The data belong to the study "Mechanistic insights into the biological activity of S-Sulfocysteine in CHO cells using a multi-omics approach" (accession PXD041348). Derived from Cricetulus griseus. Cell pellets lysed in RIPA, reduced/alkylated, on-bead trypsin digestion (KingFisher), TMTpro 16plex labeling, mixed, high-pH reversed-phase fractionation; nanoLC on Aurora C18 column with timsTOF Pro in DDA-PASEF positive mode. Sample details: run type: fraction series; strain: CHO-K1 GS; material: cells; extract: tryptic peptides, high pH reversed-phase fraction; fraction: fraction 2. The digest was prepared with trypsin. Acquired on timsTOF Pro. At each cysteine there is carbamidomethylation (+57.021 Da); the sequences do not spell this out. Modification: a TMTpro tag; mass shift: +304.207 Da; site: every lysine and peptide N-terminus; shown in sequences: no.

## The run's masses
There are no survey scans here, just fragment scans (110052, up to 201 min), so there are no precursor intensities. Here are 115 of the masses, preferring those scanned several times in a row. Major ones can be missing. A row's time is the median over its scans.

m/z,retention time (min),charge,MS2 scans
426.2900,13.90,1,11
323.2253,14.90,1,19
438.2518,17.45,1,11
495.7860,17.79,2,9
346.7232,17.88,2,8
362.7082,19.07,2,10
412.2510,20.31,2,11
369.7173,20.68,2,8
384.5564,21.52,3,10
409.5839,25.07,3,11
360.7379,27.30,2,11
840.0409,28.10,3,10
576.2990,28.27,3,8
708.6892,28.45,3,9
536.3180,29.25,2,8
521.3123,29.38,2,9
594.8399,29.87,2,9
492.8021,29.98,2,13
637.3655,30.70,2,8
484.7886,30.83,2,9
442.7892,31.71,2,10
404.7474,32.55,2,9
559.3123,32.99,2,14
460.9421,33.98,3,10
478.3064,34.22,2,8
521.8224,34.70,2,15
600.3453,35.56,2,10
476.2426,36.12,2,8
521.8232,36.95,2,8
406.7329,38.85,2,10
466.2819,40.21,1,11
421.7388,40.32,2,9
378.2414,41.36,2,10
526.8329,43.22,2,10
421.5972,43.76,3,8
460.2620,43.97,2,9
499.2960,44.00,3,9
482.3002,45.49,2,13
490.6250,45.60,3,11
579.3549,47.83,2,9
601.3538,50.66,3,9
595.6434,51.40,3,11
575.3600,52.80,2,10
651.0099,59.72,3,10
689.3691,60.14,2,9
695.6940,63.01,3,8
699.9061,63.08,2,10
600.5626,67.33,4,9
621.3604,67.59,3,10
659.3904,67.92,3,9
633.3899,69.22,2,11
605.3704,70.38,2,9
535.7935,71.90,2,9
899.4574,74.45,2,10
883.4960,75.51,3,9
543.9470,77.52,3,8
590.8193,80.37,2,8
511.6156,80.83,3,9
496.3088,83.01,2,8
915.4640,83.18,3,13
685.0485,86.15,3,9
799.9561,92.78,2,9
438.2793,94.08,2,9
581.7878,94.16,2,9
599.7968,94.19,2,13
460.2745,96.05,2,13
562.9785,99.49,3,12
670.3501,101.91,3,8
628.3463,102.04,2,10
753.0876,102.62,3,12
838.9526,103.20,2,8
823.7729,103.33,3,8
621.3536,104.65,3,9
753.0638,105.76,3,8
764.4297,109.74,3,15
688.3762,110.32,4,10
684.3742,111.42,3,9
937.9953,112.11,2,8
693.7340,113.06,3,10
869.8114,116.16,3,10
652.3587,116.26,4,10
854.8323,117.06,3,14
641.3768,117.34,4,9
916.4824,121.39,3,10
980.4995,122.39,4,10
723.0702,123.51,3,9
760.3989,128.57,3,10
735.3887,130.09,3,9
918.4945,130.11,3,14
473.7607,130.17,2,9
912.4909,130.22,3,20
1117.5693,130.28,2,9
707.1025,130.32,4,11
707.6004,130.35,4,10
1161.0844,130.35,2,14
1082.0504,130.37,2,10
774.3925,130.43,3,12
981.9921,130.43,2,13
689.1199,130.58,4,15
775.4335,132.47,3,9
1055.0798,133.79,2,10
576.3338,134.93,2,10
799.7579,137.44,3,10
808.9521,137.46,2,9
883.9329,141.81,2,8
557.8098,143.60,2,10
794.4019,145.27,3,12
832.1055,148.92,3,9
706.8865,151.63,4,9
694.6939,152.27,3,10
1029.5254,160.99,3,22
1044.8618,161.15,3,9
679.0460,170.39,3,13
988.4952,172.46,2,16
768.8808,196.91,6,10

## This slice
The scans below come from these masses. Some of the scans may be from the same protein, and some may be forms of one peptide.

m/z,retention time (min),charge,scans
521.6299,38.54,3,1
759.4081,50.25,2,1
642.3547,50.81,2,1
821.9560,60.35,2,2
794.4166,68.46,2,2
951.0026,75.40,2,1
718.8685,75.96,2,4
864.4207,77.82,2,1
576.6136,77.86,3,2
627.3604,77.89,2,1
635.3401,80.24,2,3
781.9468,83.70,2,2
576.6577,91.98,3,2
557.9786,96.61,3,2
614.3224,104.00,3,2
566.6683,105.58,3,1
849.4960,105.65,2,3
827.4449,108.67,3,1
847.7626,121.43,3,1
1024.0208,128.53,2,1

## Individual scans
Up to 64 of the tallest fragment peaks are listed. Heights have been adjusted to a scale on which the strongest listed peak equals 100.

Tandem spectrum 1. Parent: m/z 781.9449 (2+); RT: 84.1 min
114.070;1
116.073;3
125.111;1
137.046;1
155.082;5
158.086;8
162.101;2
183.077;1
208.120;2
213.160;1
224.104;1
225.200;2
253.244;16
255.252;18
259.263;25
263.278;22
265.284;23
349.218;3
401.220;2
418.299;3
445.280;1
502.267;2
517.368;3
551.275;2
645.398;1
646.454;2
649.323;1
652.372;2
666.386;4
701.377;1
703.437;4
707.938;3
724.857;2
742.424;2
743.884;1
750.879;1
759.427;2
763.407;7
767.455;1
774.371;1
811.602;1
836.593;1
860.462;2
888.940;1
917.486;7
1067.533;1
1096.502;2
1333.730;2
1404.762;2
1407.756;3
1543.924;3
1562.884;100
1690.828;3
Labelled peaks:
* 763.407 = y_7
* 860.462 = y_8 +P
* 917.486 = y_9 +G
* 418.299 = b_1 +L
* 517.368 = b_2 +V
* 703.437 = b_4 +EG
* 1562.884 = precursor
Rank 1: LVEGPPPPPEAR [90%]
Source protein: Large ribosomal subunit protein uL22m (Mrpl22, A0A9J7GD42)

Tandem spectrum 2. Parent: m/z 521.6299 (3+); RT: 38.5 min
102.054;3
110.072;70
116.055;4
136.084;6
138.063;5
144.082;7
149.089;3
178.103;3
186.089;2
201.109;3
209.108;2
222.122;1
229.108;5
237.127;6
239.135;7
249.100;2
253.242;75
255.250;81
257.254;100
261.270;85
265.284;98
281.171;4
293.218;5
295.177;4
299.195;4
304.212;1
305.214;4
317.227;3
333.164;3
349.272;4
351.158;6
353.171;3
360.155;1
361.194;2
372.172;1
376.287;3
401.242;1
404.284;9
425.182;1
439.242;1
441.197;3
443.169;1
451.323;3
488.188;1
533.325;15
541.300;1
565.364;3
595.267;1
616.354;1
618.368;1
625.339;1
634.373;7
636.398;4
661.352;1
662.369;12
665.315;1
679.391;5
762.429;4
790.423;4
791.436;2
Labelled peaks:
* 451.323 = y_1 +K
* 565.364 = y_2 +N
* 636.398 = y_3 +A
* 404.284 = b_1 +V
* 533.325 = b_2 +E
* 662.369 = b_3 +E
* 790.423 = b_4 +Q
* 376.287 = a_1
* 634.373 = a_3
* 762.429 = a_4
* 102.054 = imm. E
* 110.072 = imm. H
* 305.214 = intact tag
Rank 1: VEEQHANK [99%]
Source protein: Acyl-coenzyme A thioesterase 13 (Acot13, G3HDW4)

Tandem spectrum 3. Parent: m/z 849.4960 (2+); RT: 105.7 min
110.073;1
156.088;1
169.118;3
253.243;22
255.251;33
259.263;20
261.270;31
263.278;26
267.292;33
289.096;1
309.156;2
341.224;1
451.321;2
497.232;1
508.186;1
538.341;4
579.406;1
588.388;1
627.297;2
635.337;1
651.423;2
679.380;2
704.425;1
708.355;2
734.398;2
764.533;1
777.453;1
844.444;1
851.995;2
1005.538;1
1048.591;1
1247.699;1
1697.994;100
Labelled peaks:
* 451.321 = y_1 +K
* 764.533 = y_4 +IIS
* 635.337 = b_3 +SDQ
* 734.398 = b_4 +V
* 1247.699 = b_9
Rank 1: SDQVAEIISK [50%]; alternatively anything else [50%]
Source protein: Integrin alpha-V (Itgav, A0A9J7JSN3), if the peptide is right

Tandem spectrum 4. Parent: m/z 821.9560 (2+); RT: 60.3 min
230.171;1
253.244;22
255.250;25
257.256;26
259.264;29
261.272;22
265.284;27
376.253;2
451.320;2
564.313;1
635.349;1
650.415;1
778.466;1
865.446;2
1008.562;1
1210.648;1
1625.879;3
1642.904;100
Labelled peaks:
* 451.320 = y_1 +K
* 650.415 = y_3 +AQ
* 778.466 = y_4 +Q
* 1008.562 = y_6 +TE
* 1210.648 = y_8 +MA
* 376.253 = b_1 +A
* 564.313 = b_3 +GM
* 635.349 = b_4 +A
* 865.446 = b_6 +TE
* 1642.904 = precursor
Rank 1: AGMATEQAQK [90%]
Source protein: Glutathione S-transferase kappa 1 (LOC100750691, A0A8C2M7G3)

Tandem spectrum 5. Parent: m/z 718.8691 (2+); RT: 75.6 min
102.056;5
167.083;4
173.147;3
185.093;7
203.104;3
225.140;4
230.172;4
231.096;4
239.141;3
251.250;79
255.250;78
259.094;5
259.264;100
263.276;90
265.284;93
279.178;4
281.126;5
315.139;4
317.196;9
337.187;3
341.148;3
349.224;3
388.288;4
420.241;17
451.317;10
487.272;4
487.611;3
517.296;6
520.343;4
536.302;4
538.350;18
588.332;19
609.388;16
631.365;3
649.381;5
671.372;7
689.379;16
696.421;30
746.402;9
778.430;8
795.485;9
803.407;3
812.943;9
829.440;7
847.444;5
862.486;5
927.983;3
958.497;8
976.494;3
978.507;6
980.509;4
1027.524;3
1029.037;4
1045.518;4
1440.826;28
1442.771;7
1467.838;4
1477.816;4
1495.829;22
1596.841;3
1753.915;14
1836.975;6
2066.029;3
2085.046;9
Labelled peaks: no assignments
Rank 1: unidentified

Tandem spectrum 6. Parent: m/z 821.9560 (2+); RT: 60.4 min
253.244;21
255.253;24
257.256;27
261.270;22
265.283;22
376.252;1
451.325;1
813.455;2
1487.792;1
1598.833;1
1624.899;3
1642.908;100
Labelled peaks:
* 451.325 = y_1 +K
* 376.252 = b_1 +A
* 813.455 = precursor-NH3 2+
* 1642.908 = precursor
Rank 1: AGMATEQAQK [60%]; alternatively anything else [40%]
Source protein: Glutathione S-transferase kappa 1 (LOC100750691, A0A8C2M7G3), if the peptide is right

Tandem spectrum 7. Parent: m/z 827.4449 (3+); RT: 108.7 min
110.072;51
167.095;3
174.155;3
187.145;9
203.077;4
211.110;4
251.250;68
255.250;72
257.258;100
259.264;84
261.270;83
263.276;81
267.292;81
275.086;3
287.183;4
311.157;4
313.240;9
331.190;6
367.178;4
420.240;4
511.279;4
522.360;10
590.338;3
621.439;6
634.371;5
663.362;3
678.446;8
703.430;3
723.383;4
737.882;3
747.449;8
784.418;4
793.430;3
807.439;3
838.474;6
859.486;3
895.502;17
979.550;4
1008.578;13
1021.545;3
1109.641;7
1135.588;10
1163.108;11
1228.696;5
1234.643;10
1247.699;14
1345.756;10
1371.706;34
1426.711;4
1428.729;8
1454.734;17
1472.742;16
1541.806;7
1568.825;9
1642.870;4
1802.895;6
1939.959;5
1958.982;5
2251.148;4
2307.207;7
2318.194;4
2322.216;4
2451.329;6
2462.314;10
Labelled peaks:
* 522.360 = y_2 +AK
* 678.446 = y_4 +GV
* 838.474 = y_5 +C
* 895.502 = y_6 +G
* 1008.578 = y_7 +L
* 1109.641 = y_8 +T
* 1345.756 = y_10 +VH
* 420.240 = b_1 +D
* 634.371 = b_3 +LT
* 747.449 = b_4 +L
* 1135.588 = b_8
* 1234.643 = b_9 +V
* 1371.706 = b_10 +H
* 1472.742 = b_11 +T
* 793.430 = b_12 2+ +L
* 1642.870 = b_13 +G
* 1802.895 = b_14 +C
* 1958.982 = b_16 +GV
* 1228.696 = y_9-H2O
* 1454.734 = b_11-H2O
* 784.418 = b_12-H2O 2+
* 110.072 = imm. H
Rank 1: DLTLSEGDVHTLGCGVAK [99%]
Source protein: Integrin alpha-V (Itgav, A0A9J7JSN3)

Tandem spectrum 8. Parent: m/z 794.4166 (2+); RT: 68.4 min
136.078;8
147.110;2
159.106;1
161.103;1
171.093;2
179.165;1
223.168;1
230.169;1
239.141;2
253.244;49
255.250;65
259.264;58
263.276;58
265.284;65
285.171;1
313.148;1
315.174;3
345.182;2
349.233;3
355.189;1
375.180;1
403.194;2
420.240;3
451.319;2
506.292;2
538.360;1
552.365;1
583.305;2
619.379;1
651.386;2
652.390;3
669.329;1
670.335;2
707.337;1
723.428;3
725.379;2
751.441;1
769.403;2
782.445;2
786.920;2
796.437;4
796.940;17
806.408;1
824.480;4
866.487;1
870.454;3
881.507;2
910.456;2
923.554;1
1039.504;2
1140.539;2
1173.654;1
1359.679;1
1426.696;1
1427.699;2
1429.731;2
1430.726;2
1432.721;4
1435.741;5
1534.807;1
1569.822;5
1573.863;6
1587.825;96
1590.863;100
Labelled peaks:
* 707.337 = y_7
* 806.408 = y_8 +V
* 506.292 = b_2 +SN
* 619.379 = b_3 +L
* 782.445 = b_4 +Y
* 881.507 = b_5 +V
* 403.194 = y_4-NH3
* 136.078 = imm. Y
Rank 1: SNLYVAESTSGR [90%]
Source protein: Large ribosomal subunit protein uL22m (Mrpl22, A0A9J7GD42)

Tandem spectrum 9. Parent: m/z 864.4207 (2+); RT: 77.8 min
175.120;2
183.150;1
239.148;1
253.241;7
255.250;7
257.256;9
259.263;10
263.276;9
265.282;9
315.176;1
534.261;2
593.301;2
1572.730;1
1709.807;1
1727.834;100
Labelled peaks:
* 175.120 = y_1 +R
* 534.261 = y_5
* 593.301 = b_2 +CQ
* 1727.834 = precursor
Rank 1: CQPIEFDSTGNR [90%]
Source protein: Integrin alpha-V (Itgav, A0A9J7JSN3)

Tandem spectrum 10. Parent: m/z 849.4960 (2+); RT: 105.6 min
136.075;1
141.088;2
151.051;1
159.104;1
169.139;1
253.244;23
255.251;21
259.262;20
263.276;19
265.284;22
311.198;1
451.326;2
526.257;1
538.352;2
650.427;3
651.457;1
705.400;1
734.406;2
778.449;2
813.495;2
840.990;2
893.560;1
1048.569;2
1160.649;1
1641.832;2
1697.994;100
Labelled peaks:
* 451.326 = y_1 +K
* 538.352 = y_2 +S
* 893.560 = y_5 +EII
* 734.406 = b_4
* 1160.649 = b_8
* 840.990 = precursor-NH3 2+
* 1697.994 = precursor
Rank 1: SDQVAEIISK [75%]; alternatively anything else [25%]
Source protein: Integrin alpha-V (Itgav, A0A9J7JSN3), if the peptide is right

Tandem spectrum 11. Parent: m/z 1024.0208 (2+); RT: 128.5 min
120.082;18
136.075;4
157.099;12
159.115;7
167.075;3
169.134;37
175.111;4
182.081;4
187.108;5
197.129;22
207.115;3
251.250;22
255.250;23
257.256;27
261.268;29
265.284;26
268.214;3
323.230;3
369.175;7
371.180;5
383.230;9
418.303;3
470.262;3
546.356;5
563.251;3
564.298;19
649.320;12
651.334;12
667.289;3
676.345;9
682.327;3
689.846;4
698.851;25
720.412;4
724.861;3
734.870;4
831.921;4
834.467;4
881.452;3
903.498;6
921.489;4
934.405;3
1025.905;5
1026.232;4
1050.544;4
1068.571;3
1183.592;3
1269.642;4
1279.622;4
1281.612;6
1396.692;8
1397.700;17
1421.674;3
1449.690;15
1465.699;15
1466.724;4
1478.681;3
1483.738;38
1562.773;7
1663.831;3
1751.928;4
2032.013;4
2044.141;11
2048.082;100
Labelled peaks:
* 182.081 = y_1 +Y
* 564.298 = y_5
* 651.334 = y_6 +S
* 418.303 = b_1 +I
* 546.356 = b_2 +Q
* 720.412 = b_4 +SS
* 834.467 = b_5 +N
* 921.489 = b_6 +S
* 1068.571 = b_7 +F
* 1183.592 = b_8 +D
* 1396.692 = b_10 +NV
* 1483.738 = b_11 +S
* 903.498 = b_6-H2O
* 1050.544 = b_7-H2O
* 1279.622 = b_9-H2O
* 1465.699 = b_11-H2O
* 1466.724 = b_11-NH3
* 1562.773 = b_12-H2O
* 383.230 = internal VSPV
* 120.082 = imm. F
* 136.075 = imm. Y
Rank 1: IQSSNSFDNVSPVVSY [99%]
Source protein: Integrin alpha-V (Itgav, A0A9J7JSN3)

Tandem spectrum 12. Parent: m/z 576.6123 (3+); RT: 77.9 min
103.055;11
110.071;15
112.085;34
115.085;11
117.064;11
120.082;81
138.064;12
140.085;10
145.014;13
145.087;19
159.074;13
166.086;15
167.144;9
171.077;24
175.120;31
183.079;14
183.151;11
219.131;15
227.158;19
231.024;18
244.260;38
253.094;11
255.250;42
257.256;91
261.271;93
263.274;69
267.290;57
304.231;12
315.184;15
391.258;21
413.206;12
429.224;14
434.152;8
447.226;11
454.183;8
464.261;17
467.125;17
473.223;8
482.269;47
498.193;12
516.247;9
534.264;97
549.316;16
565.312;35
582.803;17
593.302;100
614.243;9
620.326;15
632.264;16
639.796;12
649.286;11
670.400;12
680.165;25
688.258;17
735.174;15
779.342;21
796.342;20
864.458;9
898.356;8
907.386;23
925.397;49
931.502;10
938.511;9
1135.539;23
The same neutral mass as scan 9, in a different charge state and at about the same time. Recurring here: that scan's b_2, y_1 and y_5.
Labelled peaks:
* 175.120 = y_1 +R
* 145.087 = y_2 2+ +N
* 447.226 = y_4 +TG
* 534.264 = y_5 +S
* 649.286 = y_6 +D
* 925.397 = y_8 +EF
* 1135.539 = y_10 +PI
* 593.302 = b_2 +CQ
* 429.224 = y_4-H2O
* 516.247 = y_5-H2O
* 632.264 = y_6-NH3
* 779.342 = y_7-NH3
* 907.386 = y_8-H2O
* 565.312 = a_2
* 120.082 = imm. F
Rank 1: CQPIEFDSTGNR [99%]
Source protein: Integrin alpha-V (Itgav, A0A9J7JSN3)

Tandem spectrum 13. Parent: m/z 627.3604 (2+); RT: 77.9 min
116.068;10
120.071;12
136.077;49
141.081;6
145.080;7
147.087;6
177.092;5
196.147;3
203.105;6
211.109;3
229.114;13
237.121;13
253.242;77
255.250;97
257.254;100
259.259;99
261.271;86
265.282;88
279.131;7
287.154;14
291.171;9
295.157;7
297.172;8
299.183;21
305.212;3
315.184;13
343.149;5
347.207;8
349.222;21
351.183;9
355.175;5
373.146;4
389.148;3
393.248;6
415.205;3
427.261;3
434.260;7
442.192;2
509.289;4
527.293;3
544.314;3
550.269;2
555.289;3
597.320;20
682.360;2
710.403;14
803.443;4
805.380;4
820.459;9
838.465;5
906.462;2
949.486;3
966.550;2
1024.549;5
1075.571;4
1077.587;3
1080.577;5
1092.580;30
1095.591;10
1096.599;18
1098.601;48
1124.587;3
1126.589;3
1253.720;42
Labelled peaks:
* 544.314 = y_4
* 820.459 = y_6 +YI
* 434.260 = b_1 +E
* 597.320 = b_2 +Y
* 710.403 = b_3 +I
* 838.465 = b_4 +Q
* 527.293 = y_4-NH3
* 803.443 = y_6-NH3
* 949.486 = b_5-NH3
* 1253.720 = precursor
* 136.077 = imm. Y
* 305.212 = intact tag
Rank 1: EYIQQLR [90%]
Source protein: Large ribosomal subunit protein uL22m (Mrpl22, A0A9J7GD42)

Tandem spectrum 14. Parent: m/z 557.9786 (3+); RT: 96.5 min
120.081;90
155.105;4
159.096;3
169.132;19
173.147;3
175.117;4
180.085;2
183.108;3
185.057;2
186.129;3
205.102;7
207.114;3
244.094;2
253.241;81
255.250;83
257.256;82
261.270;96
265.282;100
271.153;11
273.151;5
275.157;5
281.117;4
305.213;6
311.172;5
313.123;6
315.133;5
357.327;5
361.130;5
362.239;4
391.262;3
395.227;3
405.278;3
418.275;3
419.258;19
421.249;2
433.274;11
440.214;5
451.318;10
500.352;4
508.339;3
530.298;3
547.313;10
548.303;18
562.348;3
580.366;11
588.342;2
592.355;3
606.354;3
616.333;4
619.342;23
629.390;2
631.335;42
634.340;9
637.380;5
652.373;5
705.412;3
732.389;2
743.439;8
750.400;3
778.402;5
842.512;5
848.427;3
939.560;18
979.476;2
Labelled peaks:
* 451.318 = y_1 +K
* 580.366 = y_2 +E
* 362.239 = b_1 +G
* 419.258 = b_2 +G
* 631.335 = b_4 +PD
* 778.402 = b_5 +F
* 979.476 = b_7 +SN
* 562.348 = y_2-H2O
* 391.262 = a_2
* 120.081 = imm. F
* 305.213 = intact tag
Rank 1: GGPDFSNLEK [95%]; alternatively GGPDFSNIEK [5%]
I/L variants: identical fragment masses.
Source protein: NudC domain-containing protein 2 (Nudcd2, A0A061HZY1)

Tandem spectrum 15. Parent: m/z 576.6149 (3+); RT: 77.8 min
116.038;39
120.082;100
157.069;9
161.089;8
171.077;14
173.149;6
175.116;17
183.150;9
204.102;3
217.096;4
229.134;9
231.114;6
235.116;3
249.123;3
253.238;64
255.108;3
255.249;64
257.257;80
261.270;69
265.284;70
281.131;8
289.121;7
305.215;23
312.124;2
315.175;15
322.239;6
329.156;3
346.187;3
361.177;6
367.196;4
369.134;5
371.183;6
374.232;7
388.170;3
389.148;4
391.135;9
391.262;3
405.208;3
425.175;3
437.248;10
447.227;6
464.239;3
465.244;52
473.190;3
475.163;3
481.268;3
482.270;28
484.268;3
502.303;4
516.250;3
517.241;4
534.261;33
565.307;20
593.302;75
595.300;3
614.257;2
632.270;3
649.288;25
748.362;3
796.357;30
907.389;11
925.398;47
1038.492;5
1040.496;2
The same neutral mass as scan 9, at another charge and at about the same time. The peaks in common include that scan's b_2, y_1 and y_5.
Labelled peaks:
* 175.116 = y_1 +R
* 447.227 = y_4 +TGN
* 534.261 = y_5 +S
* 649.288 = y_6 +D
* 796.357 = y_7 +F
* 925.398 = y_8 +E
* 465.244 = b_1 +C
* 593.302 = b_2 +Q
* 329.156 = y_3-NH3
* 516.250 = y_5-H2O
* 907.389 = y_8-H2O
* 437.248 = a_1
* 565.307 = a_2
* 120.082 = imm. F
* 305.215 = intact tag
Rank 1: CQPIEFDSTGNR [99%]
Source protein: Integrin alpha-V (Itgav, A0A9J7JSN3)

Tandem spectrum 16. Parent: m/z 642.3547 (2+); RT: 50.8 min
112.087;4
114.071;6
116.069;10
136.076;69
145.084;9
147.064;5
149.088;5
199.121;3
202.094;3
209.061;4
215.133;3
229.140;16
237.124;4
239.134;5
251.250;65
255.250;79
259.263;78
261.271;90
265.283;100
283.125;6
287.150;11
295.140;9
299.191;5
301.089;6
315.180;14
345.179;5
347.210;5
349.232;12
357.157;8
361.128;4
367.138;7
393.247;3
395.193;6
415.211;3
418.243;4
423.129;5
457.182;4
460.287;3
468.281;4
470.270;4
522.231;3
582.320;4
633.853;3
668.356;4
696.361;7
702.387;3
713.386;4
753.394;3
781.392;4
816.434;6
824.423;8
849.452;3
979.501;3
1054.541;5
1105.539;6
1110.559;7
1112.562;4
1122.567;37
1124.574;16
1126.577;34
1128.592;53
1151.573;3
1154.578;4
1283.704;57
Labelled peaks:
* 347.210 = y_3 +ATR
* 460.287 = y_4 +L
* 702.387 = y_6 +NQ
* 816.434 = y_7 +N
* 468.281 = b_1 +Y
* 582.320 = b_2 +N
* 696.361 = b_3 +N
* 824.423 = b_4 +Q
* 633.853 = precursor-NH3 2+
* 1283.704 = precursor
* 112.087 = imm. R-NH3
* 136.076 = imm. Y
Rank 1: YNNQLATR [90%]
Source protein: Integrin alpha-V (Itgav, A0A9J7JSN3)

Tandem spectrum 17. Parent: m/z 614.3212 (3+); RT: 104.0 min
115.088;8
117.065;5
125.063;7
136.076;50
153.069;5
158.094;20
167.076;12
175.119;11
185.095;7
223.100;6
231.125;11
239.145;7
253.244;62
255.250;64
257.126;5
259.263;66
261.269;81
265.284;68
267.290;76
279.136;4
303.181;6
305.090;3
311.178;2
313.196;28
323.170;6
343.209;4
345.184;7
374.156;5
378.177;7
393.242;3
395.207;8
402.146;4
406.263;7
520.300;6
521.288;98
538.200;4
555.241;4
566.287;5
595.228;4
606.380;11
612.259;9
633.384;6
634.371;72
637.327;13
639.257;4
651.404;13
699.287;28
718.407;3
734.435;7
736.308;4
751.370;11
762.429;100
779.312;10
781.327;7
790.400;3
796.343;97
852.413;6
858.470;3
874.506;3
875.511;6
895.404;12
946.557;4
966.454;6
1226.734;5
Labelled peaks:
* 175.119 = y_1 +R
* 395.207 = y_3 +YG
* 555.241 = y_4 +C
* 612.259 = y_5 +G
* 699.287 = y_6 +S
* 796.343 = y_7 +P
* 895.404 = y_8 +V
* 966.454 = y_9 +A
* 406.263 = b_1 +T
* 521.288 = b_2 +D
* 634.371 = b_3 +I
* 762.429 = b_4 +Q
* 875.511 = b_5 +I
* 946.557 = b_6 +A
* 158.094 = y_1-NH3
* 378.177 = y_3-NH3
* 538.200 = y_4-NH3
* 595.228 = y_5-NH3
* 779.312 = y_7-NH3
* 606.380 = a_3
* 734.435 = a_4
* 305.090 = internal SGC
* 402.146 = internal PSGC
* 136.076 = imm. Y
Rank 1: TDIQIAVPSGCYGR [99%]
Source protein: Solute carrier family 12 member 1 (I79_013558, G3HRT6)

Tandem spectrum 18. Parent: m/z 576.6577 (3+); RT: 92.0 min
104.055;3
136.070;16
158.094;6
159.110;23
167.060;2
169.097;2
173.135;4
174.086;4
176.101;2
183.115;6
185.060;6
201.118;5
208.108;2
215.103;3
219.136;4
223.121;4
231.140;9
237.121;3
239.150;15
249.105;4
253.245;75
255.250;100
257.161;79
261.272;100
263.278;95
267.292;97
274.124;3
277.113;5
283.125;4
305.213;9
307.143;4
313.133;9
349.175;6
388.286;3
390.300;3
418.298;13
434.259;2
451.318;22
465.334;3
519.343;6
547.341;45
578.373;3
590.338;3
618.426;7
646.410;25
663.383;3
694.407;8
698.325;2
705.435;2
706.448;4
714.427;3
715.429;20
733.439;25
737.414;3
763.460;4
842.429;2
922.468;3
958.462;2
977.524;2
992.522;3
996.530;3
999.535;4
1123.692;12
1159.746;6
Labelled peaks:
* 451.318 = y_1 +K
* 694.407 = y_3 +DQ
* 418.298 = b_1 +L
* 547.341 = b_2 +E
* 646.410 = b_3 +V
* 733.439 = b_4 +S
* 977.524 = y_6-H2O
* 715.429 = b_4-H2O
* 390.300 = a_1
* 519.343 = a_2
* 305.213 = intact tag
Rank 1: LEVSVDSDQK [99%]
Source protein: Integrin alpha-V (Itgav, A0A9J7JSN3)

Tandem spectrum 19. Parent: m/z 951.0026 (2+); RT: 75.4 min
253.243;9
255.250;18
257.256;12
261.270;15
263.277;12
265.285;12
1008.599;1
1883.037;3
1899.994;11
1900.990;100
Labelled peaks:
* 1008.599 = y_8
* 1900.990 = precursor
Rank 1: PCSEDAAAGSISK [60%]; alternatively anything else [40%]
Source protein: Solute carrier family 12 member 1 (I79_013558, G3HRT6), if the peptide is right

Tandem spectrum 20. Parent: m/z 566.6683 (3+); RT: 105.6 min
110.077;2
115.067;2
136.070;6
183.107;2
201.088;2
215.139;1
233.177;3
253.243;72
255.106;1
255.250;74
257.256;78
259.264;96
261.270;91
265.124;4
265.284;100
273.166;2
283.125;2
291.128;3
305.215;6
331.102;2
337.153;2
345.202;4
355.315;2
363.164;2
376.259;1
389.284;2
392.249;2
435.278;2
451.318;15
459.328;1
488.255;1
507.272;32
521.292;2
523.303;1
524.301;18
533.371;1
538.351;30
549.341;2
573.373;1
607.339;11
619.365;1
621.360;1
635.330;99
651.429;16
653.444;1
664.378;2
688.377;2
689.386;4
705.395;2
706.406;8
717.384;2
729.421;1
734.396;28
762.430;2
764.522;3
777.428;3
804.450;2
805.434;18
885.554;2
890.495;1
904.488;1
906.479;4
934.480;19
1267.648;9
Labelled peaks:
* 451.318 = y_1 +K
* 538.351 = y_2 +S
* 651.429 = y_3 +I
* 764.522 = y_4 +I
* 392.249 = b_1 +S
* 507.272 = b_2 +D
* 635.330 = b_3 +Q
* 734.396 = b_4 +V
* 805.434 = b_5 +A
* 934.480 = b_6 +E
* 607.339 = a_3
* 706.406 = a_4
* 906.479 = a_6
* 305.215 = intact tag
Rank 1: SDQVAEIISK [99%]
Source protein: Integrin alpha-V (Itgav, A0A9J7JSN3)

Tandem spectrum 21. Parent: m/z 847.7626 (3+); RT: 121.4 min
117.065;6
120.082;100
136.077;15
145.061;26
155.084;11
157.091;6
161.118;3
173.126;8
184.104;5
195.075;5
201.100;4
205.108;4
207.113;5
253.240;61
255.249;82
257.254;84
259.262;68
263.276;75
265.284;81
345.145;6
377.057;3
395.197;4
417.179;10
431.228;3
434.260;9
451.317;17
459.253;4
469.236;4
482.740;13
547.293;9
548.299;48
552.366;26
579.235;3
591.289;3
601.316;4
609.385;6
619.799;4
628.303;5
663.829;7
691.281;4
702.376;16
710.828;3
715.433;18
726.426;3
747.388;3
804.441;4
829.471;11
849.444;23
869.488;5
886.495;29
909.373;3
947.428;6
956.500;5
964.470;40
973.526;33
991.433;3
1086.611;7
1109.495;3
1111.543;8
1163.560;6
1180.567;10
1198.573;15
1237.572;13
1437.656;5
Labelled peaks:
* 451.317 = y_1 +K
* 552.366 = y_2 +T
* 715.433 = y_3 +Y
* 829.471 = y_4 +N
* 886.495 = y_5 +G
* 973.526 = y_6 +S
* 1086.611 = y_7 +I
* 434.260 = b_1 +E
* 548.299 = b_2 +N
* 702.376 = b_4 +PG
* 849.444 = b_5 +F
* 964.470 = b_6 +D
* 1111.543 = b_7 +F
* 1198.573 = b_8 +S
* 956.500 = y_6-NH3
* 947.428 = b_6-NH3
* 1180.567 = b_8-H2O
* 1237.572 = b_9-H2O
* 1437.656 = b_11-H2O
* 117.065 = internal SG-CO
* 145.061 = internal SG
* 417.179 = internal PGFD
* 120.082 = imm. F
* 136.077 = imm. Y
Rank 1: ENPGFDFSGAEISGNYTK [99%]
Source protein: NudC domain-containing protein 2 (Nudcd2, A0A061HZY1)

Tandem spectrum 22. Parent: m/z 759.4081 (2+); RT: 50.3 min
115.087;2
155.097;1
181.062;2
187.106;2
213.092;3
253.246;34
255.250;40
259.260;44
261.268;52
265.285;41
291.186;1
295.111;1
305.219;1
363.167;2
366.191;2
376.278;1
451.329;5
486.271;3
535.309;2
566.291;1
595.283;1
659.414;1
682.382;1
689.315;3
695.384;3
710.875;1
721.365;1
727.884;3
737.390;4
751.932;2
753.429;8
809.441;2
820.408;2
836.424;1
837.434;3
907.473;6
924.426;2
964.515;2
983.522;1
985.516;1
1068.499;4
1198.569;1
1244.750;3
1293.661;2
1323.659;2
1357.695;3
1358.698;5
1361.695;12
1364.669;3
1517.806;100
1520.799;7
Labelled peaks:
* 682.382 = y_3 +ACK
* 753.429 = y_4 +A
* 983.522 = y_6 +TE
* 535.309 = b_2 +ET
* 836.424 = b_5 +TEA
* 907.473 = b_6 +A
Rank 1: ETTEAACK [90%]
Source protein: Glutathione S-transferase kappa 1 (LOC100750691, A0A8C2M7G3)

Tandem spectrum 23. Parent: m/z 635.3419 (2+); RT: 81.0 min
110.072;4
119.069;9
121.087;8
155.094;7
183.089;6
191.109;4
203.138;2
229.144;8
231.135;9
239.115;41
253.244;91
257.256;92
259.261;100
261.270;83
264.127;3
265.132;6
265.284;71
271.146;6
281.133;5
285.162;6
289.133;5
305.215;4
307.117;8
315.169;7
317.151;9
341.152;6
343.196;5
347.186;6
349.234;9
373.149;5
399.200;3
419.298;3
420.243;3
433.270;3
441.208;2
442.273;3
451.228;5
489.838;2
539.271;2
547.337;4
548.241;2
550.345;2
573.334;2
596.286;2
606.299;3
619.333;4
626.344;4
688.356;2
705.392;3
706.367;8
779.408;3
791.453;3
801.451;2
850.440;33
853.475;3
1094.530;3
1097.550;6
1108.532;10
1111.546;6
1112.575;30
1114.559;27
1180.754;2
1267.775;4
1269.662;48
Labelled peaks:
* 451.228 = y_3 +FER
* 779.408 = y_6 +QSI
* 850.440 = y_7 +A
* 420.243 = b_1 +D
* 619.333 = b_3 +AQ
* 706.367 = b_4 +S
* 688.356 = b_4-H2O
* 801.451 = b_5-H2O
* 626.344 = precursor-H2O 2+
* 305.215 = intact tag
Rank 1: DAQSIFER [90%]
Source protein: E3 ubiquitin-protein ligase RNF113A (LOC100751742, G3HNI2)

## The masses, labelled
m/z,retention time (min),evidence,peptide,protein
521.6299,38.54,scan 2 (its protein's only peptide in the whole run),VEEQHANK,Acot13 (rests on one peptide)
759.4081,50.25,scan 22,ETTEAACK,Glutathione S-transferase kappa 1 (A0A8C2M7G3)
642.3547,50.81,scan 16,YNNQLATR,Itgav
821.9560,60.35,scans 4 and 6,AGMATEQAQK,Glutathione S-transferase kappa 1 (A0A8C2M7G3)
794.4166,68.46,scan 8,SNLYVAESTSGR,Mrpl22
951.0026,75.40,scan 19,PCSEDAAAGSISK (uncertain),"Solute carrier family 12 member 1 (G3HRT6), if the peptide is right"
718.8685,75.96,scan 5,no label,-
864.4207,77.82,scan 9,CQPIEFDSTGNR,Itgav
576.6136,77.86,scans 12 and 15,CQPIEFDSTGNR,Itgav
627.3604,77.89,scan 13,EYIQQLR,Mrpl22
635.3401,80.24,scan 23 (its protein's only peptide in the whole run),DAQSIFER,E3 ubiquitin-protein ligase RNF113A (G3HNI2) (rests on one peptide)
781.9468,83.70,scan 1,LVEGPPPPPEAR,Mrpl22
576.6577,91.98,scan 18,LEVSVDSDQK,Itgav
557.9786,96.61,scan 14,GGPDFSNLEK,Nudcd2
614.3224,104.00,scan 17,TDIQIAVPSGCYGR,Solute carrier family 12 member 1 (G3HRT6)
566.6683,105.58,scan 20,SDQVAEIISK,Itgav
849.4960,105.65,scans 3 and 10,SDQVAEIISK (uncertain),"Itgav, if the peptide is right"
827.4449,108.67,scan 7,DLTLSEGDVHTLGCGVAK,Itgav
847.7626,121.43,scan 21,ENPGFDFSGAEISGNYTK,Nudcd2
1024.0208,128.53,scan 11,IQSSNSFDNVSPVVSY,Itgav

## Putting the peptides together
- Scans 1, 8 and 13: 3 peptides of Large ribosomal subunit protein uL22m (Mrpl22, A0A9J7GD42). These scans cover residues 149-160, 189-200 and 209-215 of its 223 residues.
- Scans 4 and 22: 2 peptides of Glutathione S-transferase kappa 1 (LOC100750691, A0A8C2M7G3). These scans cover residues 199-208 and 224-231 of its 280 residues. Scan 6 may belong here too.
- Scans 7, 9, 11, 12, 15, 16, 18 and 20: 6 peptides of Integrin alpha-V (Itgav, A0A9J7JSN3). These scans cover residues 97-108, 215-224, 234-241, 636-645, 747-762 and 886-903 of its 1043 residues. Scans 3 and 10 may belong here too.
- Scans 14 and 21: 2 peptides of NudC domain-containing protein 2 (Nudcd2, A0A061HZY1). These scans cover residues 130-157 of its 157 residues.